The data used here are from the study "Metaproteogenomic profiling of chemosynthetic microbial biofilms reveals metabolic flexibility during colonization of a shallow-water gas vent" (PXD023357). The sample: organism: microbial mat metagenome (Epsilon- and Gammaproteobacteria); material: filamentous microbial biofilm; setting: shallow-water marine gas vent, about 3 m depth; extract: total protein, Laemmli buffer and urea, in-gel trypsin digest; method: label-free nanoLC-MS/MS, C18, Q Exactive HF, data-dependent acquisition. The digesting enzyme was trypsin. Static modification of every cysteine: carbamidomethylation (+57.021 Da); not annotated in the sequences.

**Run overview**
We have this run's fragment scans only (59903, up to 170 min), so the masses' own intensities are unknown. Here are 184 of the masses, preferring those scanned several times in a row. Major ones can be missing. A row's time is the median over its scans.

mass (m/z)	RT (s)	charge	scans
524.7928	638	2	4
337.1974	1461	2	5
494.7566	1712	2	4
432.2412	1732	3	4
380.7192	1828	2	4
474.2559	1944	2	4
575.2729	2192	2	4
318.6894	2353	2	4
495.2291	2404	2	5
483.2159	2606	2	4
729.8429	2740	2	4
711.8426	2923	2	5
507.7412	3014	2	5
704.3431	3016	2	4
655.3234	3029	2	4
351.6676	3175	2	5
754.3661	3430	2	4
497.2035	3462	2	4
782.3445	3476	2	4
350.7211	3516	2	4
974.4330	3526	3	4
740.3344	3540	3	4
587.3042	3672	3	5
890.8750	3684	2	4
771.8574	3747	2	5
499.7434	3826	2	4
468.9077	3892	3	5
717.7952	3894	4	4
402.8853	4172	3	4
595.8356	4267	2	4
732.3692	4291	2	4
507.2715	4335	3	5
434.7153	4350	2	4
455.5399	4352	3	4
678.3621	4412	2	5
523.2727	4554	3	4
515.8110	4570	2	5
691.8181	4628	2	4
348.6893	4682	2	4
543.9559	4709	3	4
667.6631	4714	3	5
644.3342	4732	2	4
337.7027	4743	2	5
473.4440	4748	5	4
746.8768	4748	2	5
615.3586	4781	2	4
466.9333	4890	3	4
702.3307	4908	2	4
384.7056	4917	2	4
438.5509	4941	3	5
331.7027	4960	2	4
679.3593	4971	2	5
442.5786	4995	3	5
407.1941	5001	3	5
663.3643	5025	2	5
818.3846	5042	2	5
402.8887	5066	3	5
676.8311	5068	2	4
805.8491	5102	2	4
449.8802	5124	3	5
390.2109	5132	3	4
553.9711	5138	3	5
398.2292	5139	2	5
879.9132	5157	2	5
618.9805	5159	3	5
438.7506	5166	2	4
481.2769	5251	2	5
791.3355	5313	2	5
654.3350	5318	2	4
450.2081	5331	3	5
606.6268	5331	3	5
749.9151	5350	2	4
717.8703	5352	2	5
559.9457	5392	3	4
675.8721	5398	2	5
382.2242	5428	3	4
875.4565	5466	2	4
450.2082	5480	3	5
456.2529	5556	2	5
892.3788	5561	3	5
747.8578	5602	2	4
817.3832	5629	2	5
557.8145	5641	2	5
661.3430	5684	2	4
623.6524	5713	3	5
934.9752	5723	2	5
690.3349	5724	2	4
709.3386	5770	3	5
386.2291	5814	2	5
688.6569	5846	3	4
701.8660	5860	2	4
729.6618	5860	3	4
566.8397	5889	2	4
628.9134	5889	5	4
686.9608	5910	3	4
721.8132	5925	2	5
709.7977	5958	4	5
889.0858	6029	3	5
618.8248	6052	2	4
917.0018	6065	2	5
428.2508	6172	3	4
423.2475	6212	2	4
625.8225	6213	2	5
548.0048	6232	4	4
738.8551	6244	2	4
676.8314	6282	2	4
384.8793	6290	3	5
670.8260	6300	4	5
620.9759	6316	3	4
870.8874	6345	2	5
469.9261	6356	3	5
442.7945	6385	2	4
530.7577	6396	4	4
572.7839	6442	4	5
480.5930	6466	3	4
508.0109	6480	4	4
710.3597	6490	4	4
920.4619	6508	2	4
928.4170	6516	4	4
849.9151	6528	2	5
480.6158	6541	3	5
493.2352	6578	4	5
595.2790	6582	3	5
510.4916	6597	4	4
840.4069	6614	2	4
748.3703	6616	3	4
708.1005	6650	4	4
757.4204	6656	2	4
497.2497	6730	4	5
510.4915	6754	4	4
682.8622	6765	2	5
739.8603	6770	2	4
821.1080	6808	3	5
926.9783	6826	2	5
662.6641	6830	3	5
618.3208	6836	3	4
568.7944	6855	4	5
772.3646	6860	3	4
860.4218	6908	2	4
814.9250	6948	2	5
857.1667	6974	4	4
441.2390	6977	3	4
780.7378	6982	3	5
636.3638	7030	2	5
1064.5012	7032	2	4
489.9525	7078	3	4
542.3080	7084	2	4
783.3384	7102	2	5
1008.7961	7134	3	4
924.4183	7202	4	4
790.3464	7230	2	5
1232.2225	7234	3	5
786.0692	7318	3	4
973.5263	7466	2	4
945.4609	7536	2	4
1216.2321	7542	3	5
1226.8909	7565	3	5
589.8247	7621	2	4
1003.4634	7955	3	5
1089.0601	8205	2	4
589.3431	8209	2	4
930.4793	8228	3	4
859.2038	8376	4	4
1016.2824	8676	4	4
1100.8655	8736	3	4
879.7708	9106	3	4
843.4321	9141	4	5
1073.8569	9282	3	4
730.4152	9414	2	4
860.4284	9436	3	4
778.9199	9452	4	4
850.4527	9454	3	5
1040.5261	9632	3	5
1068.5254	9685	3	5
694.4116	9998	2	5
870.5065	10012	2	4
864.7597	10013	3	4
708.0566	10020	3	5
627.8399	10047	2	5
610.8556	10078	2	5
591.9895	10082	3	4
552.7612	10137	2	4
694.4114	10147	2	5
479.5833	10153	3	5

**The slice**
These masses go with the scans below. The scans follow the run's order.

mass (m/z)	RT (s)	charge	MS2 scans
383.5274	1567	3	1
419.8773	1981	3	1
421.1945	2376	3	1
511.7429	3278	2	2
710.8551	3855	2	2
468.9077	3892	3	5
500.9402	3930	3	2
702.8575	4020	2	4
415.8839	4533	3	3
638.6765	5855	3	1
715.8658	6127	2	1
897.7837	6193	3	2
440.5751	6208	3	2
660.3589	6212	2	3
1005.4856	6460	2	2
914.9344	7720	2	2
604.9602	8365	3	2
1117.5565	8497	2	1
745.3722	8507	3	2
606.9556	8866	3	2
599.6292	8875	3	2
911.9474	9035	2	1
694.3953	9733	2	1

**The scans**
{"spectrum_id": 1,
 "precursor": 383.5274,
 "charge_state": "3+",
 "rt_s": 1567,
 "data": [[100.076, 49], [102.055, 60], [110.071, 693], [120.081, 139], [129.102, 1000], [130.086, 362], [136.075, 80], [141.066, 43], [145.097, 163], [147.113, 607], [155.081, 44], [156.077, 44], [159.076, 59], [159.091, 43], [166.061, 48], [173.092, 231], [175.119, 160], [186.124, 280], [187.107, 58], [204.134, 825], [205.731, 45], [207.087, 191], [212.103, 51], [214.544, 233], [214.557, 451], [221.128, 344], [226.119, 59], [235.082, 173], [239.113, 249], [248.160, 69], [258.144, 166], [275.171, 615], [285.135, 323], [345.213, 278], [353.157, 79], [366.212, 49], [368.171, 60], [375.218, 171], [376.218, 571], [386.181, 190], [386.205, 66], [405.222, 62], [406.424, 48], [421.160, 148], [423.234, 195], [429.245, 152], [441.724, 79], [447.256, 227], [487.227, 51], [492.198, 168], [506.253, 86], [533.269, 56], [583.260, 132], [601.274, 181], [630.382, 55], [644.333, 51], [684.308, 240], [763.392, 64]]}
Shortlist:
1) TFHTGGTATAGK (near certain, 99%)
Annotation: 147.113 (y1), 204.134 (y2), 275.171 (y3), 376.218 (y4), 447.256 (y5), 763.392 (y9), 386.181 (b3), 487.227 (b4), 601.274 (b6), 129.102 (y1-H2O), 130.086 (y1-NH3), 186.124 (y2-H2O), 187.107 (y2-NH3), 258.144 (y3-NH3), 429.245 (y5-H2O), 644.333 (y8-H2O), 441.724 (y10-H2O^2), 368.171 (b3-H2O), 583.260 (b6-H2O), 684.308 (b7-H2O), 221.128 (a2), 141.066 (internal TG-H2O), 145.097 (internal TA-CO), 155.081 (internal TA-H2O), 159.076 (internal TG), 173.092 (internal TA), 239.113 (internal HT), 285.135 (internal FH), 353.157 (internal HTGG), 110.071 (immonium H), 120.081 (immonium F)

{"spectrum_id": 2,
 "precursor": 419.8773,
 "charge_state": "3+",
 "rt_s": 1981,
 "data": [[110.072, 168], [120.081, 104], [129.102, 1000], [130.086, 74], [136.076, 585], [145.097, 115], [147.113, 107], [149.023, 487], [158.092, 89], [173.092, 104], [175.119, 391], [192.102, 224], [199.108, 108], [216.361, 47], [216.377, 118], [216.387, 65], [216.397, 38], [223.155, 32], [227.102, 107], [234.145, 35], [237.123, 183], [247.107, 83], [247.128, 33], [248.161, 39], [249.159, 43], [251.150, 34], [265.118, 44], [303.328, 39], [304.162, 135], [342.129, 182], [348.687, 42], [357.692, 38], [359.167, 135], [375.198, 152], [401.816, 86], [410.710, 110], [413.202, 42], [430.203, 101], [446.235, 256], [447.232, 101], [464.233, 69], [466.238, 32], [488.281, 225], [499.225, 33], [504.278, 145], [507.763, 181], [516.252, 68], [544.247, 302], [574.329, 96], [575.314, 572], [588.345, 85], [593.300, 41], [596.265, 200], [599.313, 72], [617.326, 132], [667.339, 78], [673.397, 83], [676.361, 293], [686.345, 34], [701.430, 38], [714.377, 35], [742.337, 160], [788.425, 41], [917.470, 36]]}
Shortlist:
1) RSDANPEIAER (near certain, 99%)
Annotation: 175.119 (y1), 304.162 (y2), 375.198 (y3), 488.281 (y4), 617.326 (y5), 714.377 (y6), 357.692 (y6^2), 359.167 (b3), 430.203 (b4), 544.247 (b5), 158.092 (y1-NH3), 599.313 (y5-H2O), 348.687 (y6-H2O^2), 516.252 (a5)

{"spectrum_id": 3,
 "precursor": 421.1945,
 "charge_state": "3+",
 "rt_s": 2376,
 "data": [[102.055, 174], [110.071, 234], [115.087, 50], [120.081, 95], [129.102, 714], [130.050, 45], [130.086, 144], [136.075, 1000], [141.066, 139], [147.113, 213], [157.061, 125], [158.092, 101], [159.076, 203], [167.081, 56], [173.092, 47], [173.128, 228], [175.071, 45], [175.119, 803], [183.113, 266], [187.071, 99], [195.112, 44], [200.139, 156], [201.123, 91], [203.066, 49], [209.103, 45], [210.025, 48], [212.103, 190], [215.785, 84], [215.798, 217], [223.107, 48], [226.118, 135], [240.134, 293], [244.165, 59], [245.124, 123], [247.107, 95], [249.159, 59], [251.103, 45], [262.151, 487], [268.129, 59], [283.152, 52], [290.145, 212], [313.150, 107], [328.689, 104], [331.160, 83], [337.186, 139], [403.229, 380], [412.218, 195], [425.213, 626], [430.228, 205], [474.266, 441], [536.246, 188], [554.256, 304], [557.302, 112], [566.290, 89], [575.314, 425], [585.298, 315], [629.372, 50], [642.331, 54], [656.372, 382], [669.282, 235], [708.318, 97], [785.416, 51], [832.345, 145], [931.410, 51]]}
Shortlist: no reliable match

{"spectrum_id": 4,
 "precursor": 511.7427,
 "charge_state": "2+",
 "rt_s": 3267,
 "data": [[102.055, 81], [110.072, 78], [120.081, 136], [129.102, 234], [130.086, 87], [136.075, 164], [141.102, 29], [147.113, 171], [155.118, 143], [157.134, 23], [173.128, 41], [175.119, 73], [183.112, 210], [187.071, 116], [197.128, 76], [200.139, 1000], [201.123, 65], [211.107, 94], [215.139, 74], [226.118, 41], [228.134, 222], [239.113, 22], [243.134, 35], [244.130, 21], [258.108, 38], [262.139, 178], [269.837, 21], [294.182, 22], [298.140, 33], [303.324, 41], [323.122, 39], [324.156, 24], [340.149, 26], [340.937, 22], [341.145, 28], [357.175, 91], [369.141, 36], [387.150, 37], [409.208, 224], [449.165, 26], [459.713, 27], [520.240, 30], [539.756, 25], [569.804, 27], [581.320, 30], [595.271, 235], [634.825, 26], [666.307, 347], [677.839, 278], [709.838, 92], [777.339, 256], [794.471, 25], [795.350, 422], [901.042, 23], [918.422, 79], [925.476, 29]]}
Shortlist:
1) NLEAGEFDK (near certain, 99%)
Annotation: 147.113 (y1), 262.139 (y2), 409.208 (y3), 595.271 (y5), 298.140 (y5^2), 666.307 (y6), 795.350 (y7), 228.134 (b2), 357.175 (b3), 129.102 (y1-H2O), 130.086 (y1-NH3), 244.130 (y2-H2O), 520.240 (y4-H2O), 777.339 (y7-H2O), 211.107 (b2-NH3), 340.149 (b3-NH3), 200.139 (a2), 187.071 (internal GE), 215.139 (internal LE-CO), 243.134 (internal LE), 258.108 (internal EAG), 387.150 (internal EAGE), 449.165 (internal GEFD), 102.055 (immonium E), 120.081 (immonium F)

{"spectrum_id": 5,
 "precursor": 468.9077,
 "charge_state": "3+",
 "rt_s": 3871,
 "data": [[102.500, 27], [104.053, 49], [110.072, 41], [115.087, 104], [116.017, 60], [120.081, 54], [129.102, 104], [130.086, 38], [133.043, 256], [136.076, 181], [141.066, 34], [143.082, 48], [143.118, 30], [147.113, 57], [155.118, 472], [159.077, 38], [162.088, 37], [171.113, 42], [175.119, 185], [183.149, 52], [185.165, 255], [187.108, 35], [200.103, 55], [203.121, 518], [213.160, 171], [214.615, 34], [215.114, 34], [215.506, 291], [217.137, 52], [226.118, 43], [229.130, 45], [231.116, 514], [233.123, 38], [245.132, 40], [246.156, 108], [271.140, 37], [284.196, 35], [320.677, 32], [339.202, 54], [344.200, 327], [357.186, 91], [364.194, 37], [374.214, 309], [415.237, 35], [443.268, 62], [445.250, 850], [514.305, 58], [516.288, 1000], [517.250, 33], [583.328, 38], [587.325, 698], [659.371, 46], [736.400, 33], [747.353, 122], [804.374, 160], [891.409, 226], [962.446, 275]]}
Shortlist:
1) VMIVASGCAAAQAR (toss-up, 50%)
2) VMLVASGCAAAQAR (toss-up, 50%)
Annotation (top candidate): 175.119 (y1), 246.156 (y2), 374.214 (y3), 445.250 (y4), 516.288 (y5), 587.325 (y6), 747.353 (y7), 804.374 (y8), 891.409 (y9), 962.446 (y10), 231.116 (b2), 344.200 (b3), 443.268 (b4), 514.305 (b5), 229.130 (y2-NH3), 357.186 (y3-NH3), 214.615 (y4-NH3^2), 583.328 (b6-H2O), 203.121 (a2), 115.087 (internal AA-CO), 141.066 (internal AS-H2O), 143.082 (internal AA), 143.118 (internal VA-CO), 159.077 (internal AS), 171.113 (internal VA), 185.165 (internal IV-CO), 200.103 (internal AQ), 213.160 (internal IV), 217.137 (internal MI-CO), 245.132 (internal MI), 271.140 (internal AAQ), 284.196 (internal IVA), 415.237 (internal MIVA), 104.053 (immonium M), 133.043 (immonium C(cam))

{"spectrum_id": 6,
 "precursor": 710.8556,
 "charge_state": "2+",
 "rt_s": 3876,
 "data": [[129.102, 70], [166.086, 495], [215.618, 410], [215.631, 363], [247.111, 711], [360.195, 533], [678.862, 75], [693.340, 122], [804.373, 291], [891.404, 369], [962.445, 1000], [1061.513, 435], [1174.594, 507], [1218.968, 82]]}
Shortlist:
1) VM[Oxidation]IVASGCAAAQAR (toss-up, 45%)
2) VM[Oxidation]LVASGCAAAQAR (toss-up, 45%)
Annotation (top candidate): 804.373 (y8), 891.404 (y9), 962.445 (y10), 1061.513 (y11), 1174.594 (y12), 247.111 (b2), 360.195 (b3)

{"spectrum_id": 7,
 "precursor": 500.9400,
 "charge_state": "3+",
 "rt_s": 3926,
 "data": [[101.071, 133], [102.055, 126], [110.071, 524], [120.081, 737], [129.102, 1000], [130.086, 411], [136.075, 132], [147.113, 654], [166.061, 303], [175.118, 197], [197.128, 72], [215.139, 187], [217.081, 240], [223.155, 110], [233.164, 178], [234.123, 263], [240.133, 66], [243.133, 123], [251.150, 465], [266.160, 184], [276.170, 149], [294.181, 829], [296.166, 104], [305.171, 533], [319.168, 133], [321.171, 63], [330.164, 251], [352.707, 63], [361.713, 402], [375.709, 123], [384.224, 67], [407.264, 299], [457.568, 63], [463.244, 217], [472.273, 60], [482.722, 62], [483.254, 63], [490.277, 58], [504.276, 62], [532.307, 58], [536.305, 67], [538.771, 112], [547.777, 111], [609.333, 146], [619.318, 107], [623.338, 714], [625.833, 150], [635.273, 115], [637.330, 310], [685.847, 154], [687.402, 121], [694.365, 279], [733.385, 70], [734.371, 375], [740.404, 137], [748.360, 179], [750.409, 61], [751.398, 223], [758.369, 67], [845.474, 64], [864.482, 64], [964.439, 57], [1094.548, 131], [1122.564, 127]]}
Shortlist:
1) IHKEELQSEIFK (near certain, 99%)
Annotation: 147.113 (y1), 294.181 (y2), 407.264 (y3), 536.305 (y4), 623.338 (y5), 751.398 (y6), 864.482 (y7), 1122.564 (y9), 625.833 (y10^2), 694.365 (y11^2), 463.244 (y11^3), 251.150 (b2), 637.330 (b5), 319.168 (b5^2), 750.409 (b6), 375.709 (b6^2), 483.254 (b8^2), 1094.548 (b9), 547.777 (b9^2), 129.102 (y1-H2O), 130.086 (y1-NH3), 276.170 (y2-H2O), 734.371 (y6-NH3), 685.847 (y11-NH3^2), 490.277 (b4-H2O), 619.318 (b5-H2O), 733.385 (b6-NH3), 538.771 (b9-H2O^2), 223.155 (a2), 609.333 (a5), 215.139 (internal EL-CO), 217.081 (internal SE), 243.133 (internal EL), 266.160 (internal HK), 330.164 (internal SEI), 101.071 (immonium Q), 102.055 (immonium E), 110.071 (immonium H), 120.081 (immonium F)

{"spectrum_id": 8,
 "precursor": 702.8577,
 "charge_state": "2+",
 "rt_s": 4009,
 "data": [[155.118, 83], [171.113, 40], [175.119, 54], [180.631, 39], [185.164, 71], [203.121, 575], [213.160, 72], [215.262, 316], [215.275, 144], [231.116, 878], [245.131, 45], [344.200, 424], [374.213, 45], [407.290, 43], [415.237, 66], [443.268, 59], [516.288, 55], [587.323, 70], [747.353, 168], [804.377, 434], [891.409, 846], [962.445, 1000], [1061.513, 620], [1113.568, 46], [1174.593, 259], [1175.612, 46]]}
Shortlist:
1) VMIVASGCAAAQAR (toss-up, 50%)
2) VMLVASGCAAAQAR (toss-up, 50%)
Annotation (top candidate): 175.119 (y1), 374.213 (y3), 516.288 (y5), 587.323 (y6), 747.353 (y7), 804.377 (y8), 891.409 (y9), 962.445 (y10), 1061.513 (y11), 1174.593 (y12), 231.116 (b2), 344.200 (b3), 443.268 (b4), 203.121 (a2), 171.113 (internal VA), 185.164 (internal IV-CO), 213.160 (internal IV), 245.131 (internal MI), 415.237 (internal MIVA)

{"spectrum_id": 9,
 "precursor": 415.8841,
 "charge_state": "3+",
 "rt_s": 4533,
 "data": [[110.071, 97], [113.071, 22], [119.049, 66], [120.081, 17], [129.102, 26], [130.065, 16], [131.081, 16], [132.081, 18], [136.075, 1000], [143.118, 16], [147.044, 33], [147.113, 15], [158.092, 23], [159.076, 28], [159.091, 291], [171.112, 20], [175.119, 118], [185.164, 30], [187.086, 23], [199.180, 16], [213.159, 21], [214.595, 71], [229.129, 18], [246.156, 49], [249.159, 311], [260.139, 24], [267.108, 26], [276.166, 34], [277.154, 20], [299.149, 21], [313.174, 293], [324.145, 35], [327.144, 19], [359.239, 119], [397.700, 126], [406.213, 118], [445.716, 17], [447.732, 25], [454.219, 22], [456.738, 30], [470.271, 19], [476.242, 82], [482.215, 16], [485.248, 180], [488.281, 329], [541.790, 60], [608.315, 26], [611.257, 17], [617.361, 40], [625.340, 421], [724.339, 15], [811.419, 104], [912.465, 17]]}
Shortlist:
1) YLGTWHEIAR (near certain, 99%)
Annotation: 175.119 (y1), 246.156 (y2), 359.239 (y3), 488.281 (y4), 625.340 (y5), 313.174 (y5^2), 811.419 (y6), 406.213 (y6^2), 912.465 (y7), 456.738 (y7^2), 485.248 (y8^2), 541.790 (y9^2), 277.154 (b2), 158.092 (y1-NH3), 229.129 (y2-NH3), 470.271 (y4-H2O), 608.315 (y5-NH3), 397.700 (y6-NH3^2), 447.732 (y7-H2O^2), 476.242 (y8-H2O^2), 249.159 (a2), 131.081 (internal GT-CO), 143.118 (internal LG-CO), 159.076 (internal GT), 171.112 (internal LG), 267.108 (internal HE), 324.145 (internal WH), 482.215 (internal GTWH), 110.071 (immonium H), 136.075 (immonium Y), 159.091 (immonium W)

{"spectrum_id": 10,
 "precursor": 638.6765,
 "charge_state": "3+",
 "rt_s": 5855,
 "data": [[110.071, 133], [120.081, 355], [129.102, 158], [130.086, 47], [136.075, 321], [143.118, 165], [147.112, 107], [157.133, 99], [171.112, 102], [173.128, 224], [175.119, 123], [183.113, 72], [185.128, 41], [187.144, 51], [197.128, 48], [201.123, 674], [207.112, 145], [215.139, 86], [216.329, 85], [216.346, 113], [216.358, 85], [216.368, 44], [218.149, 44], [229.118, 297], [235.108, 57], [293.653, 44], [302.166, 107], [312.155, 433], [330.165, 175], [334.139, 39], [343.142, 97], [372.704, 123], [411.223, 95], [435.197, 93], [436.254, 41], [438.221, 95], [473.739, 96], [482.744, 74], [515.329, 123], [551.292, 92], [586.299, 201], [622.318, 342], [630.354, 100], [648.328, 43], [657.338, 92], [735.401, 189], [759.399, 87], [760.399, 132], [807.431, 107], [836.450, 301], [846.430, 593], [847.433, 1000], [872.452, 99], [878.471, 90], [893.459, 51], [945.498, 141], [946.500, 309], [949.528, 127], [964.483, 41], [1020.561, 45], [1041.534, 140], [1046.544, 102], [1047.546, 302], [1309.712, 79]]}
Shortlist:
1) VAPEAHPVLLTEAPMNPK (very likely, 85%)
Annotation: 147.112 (y1), 586.299 (y5), 293.653 (y5^2), 657.338 (y6), 1309.712 (y12), 759.399 (y14^2), 872.452 (y16^2), 171.112 (b2), 129.102 (y1-H2O), 130.086 (y1-NH3), 143.118 (a2), 110.071 (immonium H)

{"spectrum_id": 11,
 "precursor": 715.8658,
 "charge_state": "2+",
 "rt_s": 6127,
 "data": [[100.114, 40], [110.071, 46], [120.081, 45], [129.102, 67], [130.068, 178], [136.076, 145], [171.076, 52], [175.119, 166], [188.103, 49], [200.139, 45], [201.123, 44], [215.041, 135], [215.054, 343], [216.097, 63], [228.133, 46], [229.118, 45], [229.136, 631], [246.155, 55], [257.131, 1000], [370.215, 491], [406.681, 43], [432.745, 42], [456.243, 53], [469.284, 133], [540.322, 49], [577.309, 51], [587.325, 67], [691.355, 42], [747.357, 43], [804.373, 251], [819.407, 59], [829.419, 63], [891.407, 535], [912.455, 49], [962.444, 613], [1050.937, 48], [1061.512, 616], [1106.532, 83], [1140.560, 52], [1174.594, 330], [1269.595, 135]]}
Shortlist:
1) [Delta:H(2)C(2)]-VMIVASGCAAAQAR (toss-up, 45%)
2) [Delta:H(2)C(2)]-VMLVASGCAAAQAR (toss-up, 45%)
Annotation (top candidate): 175.119 (y1), 246.155 (y2), 587.325 (y6), 747.357 (y7), 804.373 (y8), 891.407 (y9), 962.444 (y10), 1061.512 (y11), 1174.594 (y12), 257.131 (b2), 370.215 (b3), 469.284 (b4), 540.322 (b5), 229.136 (a2), 216.097 (internal ASG)

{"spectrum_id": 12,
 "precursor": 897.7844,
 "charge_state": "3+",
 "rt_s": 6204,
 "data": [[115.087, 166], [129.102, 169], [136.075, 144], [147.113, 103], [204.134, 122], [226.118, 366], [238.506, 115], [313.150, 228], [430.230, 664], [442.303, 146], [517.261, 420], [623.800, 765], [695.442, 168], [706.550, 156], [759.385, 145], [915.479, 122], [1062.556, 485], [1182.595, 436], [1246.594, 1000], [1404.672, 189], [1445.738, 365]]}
Shortlist:
1) KITVGPVGYM[Oxidation]PQSAPSM[Oxidation]GVELSPEGK (very likely, 90%)
Annotation: 147.113 (y1), 204.134 (y2), 430.230 (y4), 517.261 (y5), 759.385 (y7), 915.479 (y9), 1246.594 (y12), 623.800 (y12^2), 1404.672 (y14), 442.303 (b4), 695.442 (b7), 1062.556 (b10), 1445.738 (b14), 129.102 (y1-H2O), 1182.595 (y12-CH4SO), 226.118 (internal PQ), 313.150 (internal PQS), 136.075 (immonium Y)

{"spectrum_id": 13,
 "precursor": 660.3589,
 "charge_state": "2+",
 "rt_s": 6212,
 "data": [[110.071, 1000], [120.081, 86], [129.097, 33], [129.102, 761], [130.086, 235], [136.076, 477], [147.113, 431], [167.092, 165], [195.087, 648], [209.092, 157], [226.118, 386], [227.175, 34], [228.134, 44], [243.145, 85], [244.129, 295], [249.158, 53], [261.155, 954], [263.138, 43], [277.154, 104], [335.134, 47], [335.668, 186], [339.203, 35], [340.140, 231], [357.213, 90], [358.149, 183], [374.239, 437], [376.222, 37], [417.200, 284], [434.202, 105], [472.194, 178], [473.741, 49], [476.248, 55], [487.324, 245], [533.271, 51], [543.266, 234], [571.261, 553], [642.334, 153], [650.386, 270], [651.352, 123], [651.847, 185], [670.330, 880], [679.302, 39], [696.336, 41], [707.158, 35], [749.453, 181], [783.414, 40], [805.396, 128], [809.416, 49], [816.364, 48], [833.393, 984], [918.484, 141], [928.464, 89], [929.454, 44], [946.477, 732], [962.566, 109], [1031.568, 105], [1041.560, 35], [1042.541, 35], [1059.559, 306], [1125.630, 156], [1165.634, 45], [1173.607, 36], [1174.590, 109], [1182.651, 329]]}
Shortlist:
1) HGYNVVYLLNK (near certain, 99%)
Annotation: 147.113 (y1), 261.155 (y2), 374.239 (y3), 487.324 (y4), 650.386 (y5), 749.453 (y6), 962.566 (y8), 1125.630 (y9), 1182.651 (y10), 195.087 (b2), 358.149 (b3), 472.194 (b4), 571.261 (b5), 670.330 (b6), 335.668 (b6^2), 833.393 (b7), 417.200 (b7^2), 946.477 (b8), 473.741 (b8^2), 1059.559 (b9), 1173.607 (b10), 129.102 (y1-H2O), 130.086 (y1-NH3), 243.145 (y2-H2O), 244.129 (y2-NH3), 357.213 (y3-NH3), 1165.634 (y10-NH3), 340.140 (b3-H2O), 816.364 (b7-NH3), 928.464 (b8-H2O), 929.454 (b8-NH3), 1041.560 (b9-H2O), 1042.541 (b9-NH3), 167.092 (a2), 543.266 (a5), 642.334 (a6), 805.396 (a7), 918.484 (a8), 1031.568 (a9), 651.352 (p-H2O^2), 651.847 (p-NH3^2), 227.175 (internal LL), 228.134 (internal LN), 249.158 (internal YL-CO), 263.138 (internal VY), 277.154 (internal YL), 335.134 (internal GYN), 376.222 (internal VYL), 434.202 (internal GYNV), 476.248 (internal YNVV), 110.071 (immonium H), 136.076 (immonium Y)

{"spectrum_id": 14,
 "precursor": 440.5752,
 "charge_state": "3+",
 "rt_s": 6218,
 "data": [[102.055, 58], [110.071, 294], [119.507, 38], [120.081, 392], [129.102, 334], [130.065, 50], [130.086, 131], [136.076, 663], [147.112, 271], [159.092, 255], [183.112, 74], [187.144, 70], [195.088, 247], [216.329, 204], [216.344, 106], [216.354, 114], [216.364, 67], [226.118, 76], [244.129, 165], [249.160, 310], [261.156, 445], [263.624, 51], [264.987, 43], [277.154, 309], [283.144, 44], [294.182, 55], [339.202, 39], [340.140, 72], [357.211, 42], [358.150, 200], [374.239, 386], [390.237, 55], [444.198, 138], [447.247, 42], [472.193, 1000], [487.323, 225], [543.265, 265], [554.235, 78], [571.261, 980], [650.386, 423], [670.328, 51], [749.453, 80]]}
Same neutral mass as scan 13, in a different charge state and at about the same time. The peaks in common include that scan's b5, b6, y1, y2, y3, y4, y5 and y6.
Shortlist:
1) HGYNVVYLLNK (near certain, 99%)
Annotation: 147.112 (y1), 261.156 (y2), 374.239 (y3), 487.323 (y4), 650.386 (y5), 749.453 (y6), 195.088 (b2), 358.150 (b3), 472.193 (b4), 571.261 (b5), 670.328 (b6), 129.102 (y1-H2O), 130.086 (y1-NH3), 244.129 (y2-NH3), 357.211 (y3-NH3), 340.140 (b3-H2O), 554.235 (b5-NH3), 444.198 (a4), 543.265 (a5), 249.160 (internal YL-CO), 277.154 (internal YL), 390.237 (internal YLL), 110.071 (immonium H), 136.076 (immonium Y)

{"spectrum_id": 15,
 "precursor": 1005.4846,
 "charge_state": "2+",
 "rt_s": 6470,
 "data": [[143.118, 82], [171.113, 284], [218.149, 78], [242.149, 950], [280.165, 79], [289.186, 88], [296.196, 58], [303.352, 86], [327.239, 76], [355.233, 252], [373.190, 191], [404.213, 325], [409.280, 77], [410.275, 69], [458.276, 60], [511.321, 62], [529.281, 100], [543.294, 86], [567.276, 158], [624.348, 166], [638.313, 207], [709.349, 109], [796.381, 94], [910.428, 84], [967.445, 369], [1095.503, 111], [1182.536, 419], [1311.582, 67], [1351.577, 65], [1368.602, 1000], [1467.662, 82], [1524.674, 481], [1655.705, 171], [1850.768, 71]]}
Shortlist:
1) GLALMGVGESQGNSAAYDAAK (near certain, 99%)
Annotation: 218.149 (y2), 289.186 (y3), 404.213 (y4), 567.276 (y5), 638.313 (y6), 709.349 (y7), 796.381 (y8), 910.428 (y9), 967.445 (y10), 1095.503 (y11), 1182.536 (y12), 1311.582 (y13), 1368.602 (y14), 1467.662 (y15), 171.113 (b2), 242.149 (b3), 355.233 (b4), 543.294 (b6), 1351.577 (y14-NH3), 624.348 (b7-H2O), 143.118 (a2), 327.239 (a4), 373.190 (internal ALMG)

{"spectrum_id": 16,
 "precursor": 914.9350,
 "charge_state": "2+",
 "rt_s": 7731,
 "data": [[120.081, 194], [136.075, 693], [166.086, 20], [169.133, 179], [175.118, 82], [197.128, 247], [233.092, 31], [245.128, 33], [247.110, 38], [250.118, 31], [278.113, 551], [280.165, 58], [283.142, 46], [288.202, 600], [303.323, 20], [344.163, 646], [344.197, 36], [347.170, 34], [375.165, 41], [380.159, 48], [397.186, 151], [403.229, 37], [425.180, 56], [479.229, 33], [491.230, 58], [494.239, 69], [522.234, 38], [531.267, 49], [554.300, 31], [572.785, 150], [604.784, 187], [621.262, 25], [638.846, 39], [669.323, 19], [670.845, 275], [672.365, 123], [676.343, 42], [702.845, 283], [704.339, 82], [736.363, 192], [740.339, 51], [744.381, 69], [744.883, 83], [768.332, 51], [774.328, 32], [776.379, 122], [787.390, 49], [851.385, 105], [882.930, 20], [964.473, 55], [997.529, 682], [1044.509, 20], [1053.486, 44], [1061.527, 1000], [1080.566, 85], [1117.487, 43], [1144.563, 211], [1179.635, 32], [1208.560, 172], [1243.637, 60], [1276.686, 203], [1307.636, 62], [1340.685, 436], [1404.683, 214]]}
Shortlist:
1) GGYFPVM[Oxidation]PIDSM[Oxidation]VDLR (near certain, 99%)
Annotation: 175.118 (y1), 288.202 (y2), 403.229 (y3), 736.363 (y6), 851.385 (y7), 964.473 (y8), 1061.527 (y9), 531.267 (y9^2), 1208.560 (y10), 604.784 (y10^2), 1307.636 (y11), 1404.683 (y12), 702.845 (y12^2), 776.379 (y13^2), 278.113 (b3), 425.180 (b4), 522.234 (b5), 768.332 (b7), 672.365 (y6-CH4SO), 787.390 (y7-CH4SO), 997.529 (y9-CH4SO), 1044.509 (y9-NH3), 1144.563 (y10-CH4SO), 572.785 (y10-CH4SO^2), 1243.637 (y11-CH4SO), 1340.685 (y12-CH4SO), 670.845 (y12-CH4SO^2), 744.381 (y13-CH4SO^2), 704.339 (b7-CH4SO), 250.118 (a3), 397.186 (a4), 494.239 (a5), 740.339 (a7), 882.930 (p-CH4SO^2), 169.133 (internal PV-CO), 197.128 (internal PV), 245.128 (internal FP), 247.110 (internal VM[Oxidation]), 344.163 (internal PVM[Oxidation]), 344.197 (internal FPV), 491.230 (internal FPVM[Oxidation]), 554.300 (internal PVM[Oxidation]PI), 669.323 (internal PVM[Oxidation]PID), 120.081 (immonium F), 136.075 (immonium Y), 744.883 (y13-CH4SO^2 13C)

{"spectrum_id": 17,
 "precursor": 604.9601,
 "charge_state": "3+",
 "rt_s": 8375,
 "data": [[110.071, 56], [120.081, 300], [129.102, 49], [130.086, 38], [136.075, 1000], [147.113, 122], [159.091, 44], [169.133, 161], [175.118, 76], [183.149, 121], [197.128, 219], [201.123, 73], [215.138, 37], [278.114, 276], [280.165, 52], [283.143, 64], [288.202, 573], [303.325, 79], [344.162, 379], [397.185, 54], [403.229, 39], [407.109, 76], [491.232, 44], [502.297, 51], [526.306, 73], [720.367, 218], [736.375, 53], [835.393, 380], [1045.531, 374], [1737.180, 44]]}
Compared with scan 16, the neutral mass is about 16.00 Da lighter. Shared peaks include scan 16's b3, y1, y2 and y3. Moved by the same mass: scan 16's y6 to 720.367, y7 to 835.393, y9 to 1045.531.
Shortlist:
1) GGYFPVM[Oxidation]PIDSMVDLR (near certain, 99%)
Annotation: 175.118 (y1), 288.202 (y2), 403.229 (y3), 502.297 (y4), 720.367 (y6), 835.393 (y7), 1045.531 (y9), 278.114 (b3), 169.133 (internal PV-CO), 197.128 (internal PV), 344.162 (internal PVM[Oxidation]), 491.232 (internal FPVM[Oxidation]), 120.081 (immonium F), 136.075 (immonium Y)

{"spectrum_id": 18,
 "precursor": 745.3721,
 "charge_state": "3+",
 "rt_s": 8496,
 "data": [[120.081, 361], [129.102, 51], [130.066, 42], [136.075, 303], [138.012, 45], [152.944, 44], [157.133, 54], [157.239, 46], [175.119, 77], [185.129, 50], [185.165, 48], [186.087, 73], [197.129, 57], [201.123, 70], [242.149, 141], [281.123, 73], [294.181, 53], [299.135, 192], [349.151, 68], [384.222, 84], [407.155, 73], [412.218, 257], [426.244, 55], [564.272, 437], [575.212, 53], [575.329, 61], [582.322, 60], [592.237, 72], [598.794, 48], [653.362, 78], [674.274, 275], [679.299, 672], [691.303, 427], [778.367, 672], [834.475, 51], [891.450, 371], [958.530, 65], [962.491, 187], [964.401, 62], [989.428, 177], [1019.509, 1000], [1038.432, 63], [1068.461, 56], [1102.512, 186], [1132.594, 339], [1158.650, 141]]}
Shortlist:
1) ANYQDVPSNIIGAIVDSNSTR (near certain, 99%)
Annotation: 175.119 (y1), 564.272 (y5), 679.299 (y6), 778.367 (y7), 891.450 (y8), 962.491 (y9), 1019.509 (y10), 1132.594 (y11), 186.087 (b2), 349.151 (b3), 592.237 (b5), 691.303 (b6), 989.428 (b9), 1102.512 (b10), 575.212 (b5-NH3), 674.274 (b6-NH3), 157.133 (internal AI-CO), 185.129 (internal AI), 197.129 (internal VP), 242.149 (internal IGA), 281.123 (internal PSN-H2O), 299.135 (internal PSN), 407.155 (internal YQD), 412.218 (internal PSNI), 582.322 (internal PSNIIG), 136.075 (immonium Y)

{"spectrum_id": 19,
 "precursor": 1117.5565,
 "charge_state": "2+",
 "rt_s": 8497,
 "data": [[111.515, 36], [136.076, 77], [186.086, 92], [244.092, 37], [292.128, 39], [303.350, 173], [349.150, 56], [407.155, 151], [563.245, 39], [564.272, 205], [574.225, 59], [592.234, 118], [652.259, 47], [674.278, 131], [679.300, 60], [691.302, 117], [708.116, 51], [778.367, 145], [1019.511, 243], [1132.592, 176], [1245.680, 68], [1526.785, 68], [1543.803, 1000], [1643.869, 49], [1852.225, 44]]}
The same neutral mass as scan 18, at another charge and at about the same time. Shared peaks include scan 18's b3, b5, b6, y5, y6, y7, y10 and y11.
Shortlist:
1) ANYQDVPSNIIGAIVDSNSTR (near certain, 99%)
Annotation: 564.272 (y5), 679.300 (y6), 778.367 (y7), 1019.511 (y10), 1132.592 (y11), 1245.680 (y12), 1543.803 (y15), 186.086 (b2), 349.150 (b3), 592.234 (b5), 691.302 (b6), 1526.785 (y15-NH3), 574.225 (b5-H2O), 674.278 (b6-NH3), 244.092 (internal QD), 292.128 (internal YQ), 407.155 (internal YQD), 136.076 (immonium Y)

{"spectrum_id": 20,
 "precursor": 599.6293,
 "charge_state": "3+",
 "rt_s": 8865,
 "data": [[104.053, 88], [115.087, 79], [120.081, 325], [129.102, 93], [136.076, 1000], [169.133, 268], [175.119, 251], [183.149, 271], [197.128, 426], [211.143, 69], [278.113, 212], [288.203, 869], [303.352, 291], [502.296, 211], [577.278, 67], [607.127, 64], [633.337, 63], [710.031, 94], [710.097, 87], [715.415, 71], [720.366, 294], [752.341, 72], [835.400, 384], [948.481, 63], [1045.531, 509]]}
Relative to scan 17, this peptide measures about 15.99 Da lighter. The peaks in common include scan 17's b3, y1, y2, y4, y6, y7 and y9.
Shortlist:
1) GGYFPVMPIDSMVDLR (near certain, 99%)
Annotation: 175.119 (y1), 288.203 (y2), 502.296 (y4), 633.337 (y5), 720.366 (y6), 835.400 (y7), 948.481 (y8), 1045.531 (y9), 278.113 (b3), 752.341 (b7), 169.133 (internal PV-CO), 183.149 (internal PI-CO), 197.128 (internal PV), 211.143 (internal PI), 104.053 (immonium M), 120.081 (immonium F), 136.076 (immonium Y)

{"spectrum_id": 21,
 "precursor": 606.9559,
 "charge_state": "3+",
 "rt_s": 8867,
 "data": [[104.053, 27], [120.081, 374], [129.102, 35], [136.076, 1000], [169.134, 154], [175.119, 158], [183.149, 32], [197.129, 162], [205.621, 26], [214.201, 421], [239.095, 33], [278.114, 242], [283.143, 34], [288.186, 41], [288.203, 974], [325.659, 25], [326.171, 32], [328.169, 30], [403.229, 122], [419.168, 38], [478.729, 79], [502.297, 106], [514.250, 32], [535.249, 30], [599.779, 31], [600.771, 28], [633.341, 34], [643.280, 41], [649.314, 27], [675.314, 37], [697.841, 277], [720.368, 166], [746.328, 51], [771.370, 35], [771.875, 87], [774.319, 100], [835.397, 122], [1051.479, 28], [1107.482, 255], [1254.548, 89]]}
Shortlist: unknown

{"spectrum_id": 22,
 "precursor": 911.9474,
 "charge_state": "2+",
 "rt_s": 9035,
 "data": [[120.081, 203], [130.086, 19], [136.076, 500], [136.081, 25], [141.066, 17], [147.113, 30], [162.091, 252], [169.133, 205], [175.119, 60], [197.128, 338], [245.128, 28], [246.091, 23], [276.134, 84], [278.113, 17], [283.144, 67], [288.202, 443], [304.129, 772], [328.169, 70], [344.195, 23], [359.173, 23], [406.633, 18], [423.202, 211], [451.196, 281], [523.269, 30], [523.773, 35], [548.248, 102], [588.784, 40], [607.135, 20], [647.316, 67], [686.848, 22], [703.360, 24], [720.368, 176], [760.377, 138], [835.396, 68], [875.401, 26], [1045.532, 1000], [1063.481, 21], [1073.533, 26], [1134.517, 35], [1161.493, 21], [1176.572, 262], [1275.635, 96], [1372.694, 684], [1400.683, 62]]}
Compared with scan 20, this peptide measures about 26.01 Da heavier. Recurring here: scan 20's y1, y2, y6, y7 and y9. Moved by the same mass: that scan's b3 to 304.129.
Shortlist:
1) [Delta:H(2)C(2)]-GGYFPVMPIDSMVDLR (very likely, 85%)
Annotation: 175.119 (y1), 288.202 (y2), 720.368 (y6), 835.396 (y7), 1045.532 (y9), 523.269 (y9^2), 1176.572 (y10), 588.784 (y10^2), 1275.635 (y11), 1372.694 (y12), 686.848 (y12^2), 760.377 (y13^2), 141.066 (b2), 304.129 (b3), 451.196 (b4), 548.248 (b5), 647.316 (b6), 875.401 (b8), 276.134 (a3), 423.202 (a4), 169.133 (internal PV-CO), 197.128 (internal PV), 245.128 (internal FP), 328.169 (internal PVM), 344.195 (internal FPV), 120.081 (immonium F), 136.076 (immonium Y), 523.773 (y9^2 13C)

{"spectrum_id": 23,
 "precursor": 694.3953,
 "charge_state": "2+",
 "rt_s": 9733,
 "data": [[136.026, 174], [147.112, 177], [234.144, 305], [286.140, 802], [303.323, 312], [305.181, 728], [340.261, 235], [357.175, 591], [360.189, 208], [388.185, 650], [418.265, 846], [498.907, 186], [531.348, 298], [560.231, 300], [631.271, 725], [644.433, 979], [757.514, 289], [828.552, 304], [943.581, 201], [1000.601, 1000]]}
Shortlist:
1) [Gln->pyro-Glu]-QYIGDAILLLASK (toss-up, 50%)
2) [Gln->pyro-Glu]-QYIGDAILILASK (toss-up, 50%)
Annotation (top candidate): 147.112 (y1), 234.144 (y2), 305.181 (y3), 418.265 (y4), 531.348 (y5), 644.433 (y6), 757.514 (y7), 828.552 (y8), 943.581 (y9), 1000.601 (y10), 388.185 (b3), 560.231 (b5), 631.271 (b6), 360.189 (a3), 286.140 (internal IGD), 340.261 (internal ILL), 357.175 (internal IGDA)

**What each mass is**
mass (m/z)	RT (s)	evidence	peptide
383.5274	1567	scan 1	TFHTGGTATAGK
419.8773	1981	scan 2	RSDANPEIAER
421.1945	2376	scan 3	unknown
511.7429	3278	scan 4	NLEAGEFDK
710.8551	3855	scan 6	VM[Oxidation]IVASGCAAAQAR (I or L uncertain)
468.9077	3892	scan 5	VMIVASGCAAAQAR (I or L uncertain)
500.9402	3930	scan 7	IHKEELQSEIFK
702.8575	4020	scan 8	VMIVASGCAAAQAR (I or L uncertain)
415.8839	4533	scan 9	YLGTWHEIAR
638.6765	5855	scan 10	VAPEAHPVLLTEAPMNPK
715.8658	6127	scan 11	[Delta:H(2)C(2)]-VMIVASGCAAAQAR (I or L uncertain)
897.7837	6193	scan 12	KITVGPVGYM[Oxidation]PQSAPSM[Oxidation]GVELSPEGK
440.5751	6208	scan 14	HGYNVVYLLNK
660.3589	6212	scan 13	HGYNVVYLLNK
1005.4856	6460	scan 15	GLALMGVGESQGNSAAYDAAK
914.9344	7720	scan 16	GGYFPVM[Oxidation]PIDSM[Oxidation]VDLR
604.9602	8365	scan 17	GGYFPVM[Oxidation]PIDSMVDLR
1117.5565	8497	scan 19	ANYQDVPSNIIGAIVDSNSTR
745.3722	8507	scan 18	ANYQDVPSNIIGAIVDSNSTR
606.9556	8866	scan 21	unknown
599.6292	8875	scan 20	GGYFPVMPIDSMVDLR
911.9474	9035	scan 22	[Delta:H(2)C(2)]-GGYFPVMPIDSMVDLR
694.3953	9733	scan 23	[Gln->pyro-Glu]-QYIGDAILLLASK (I or L uncertain)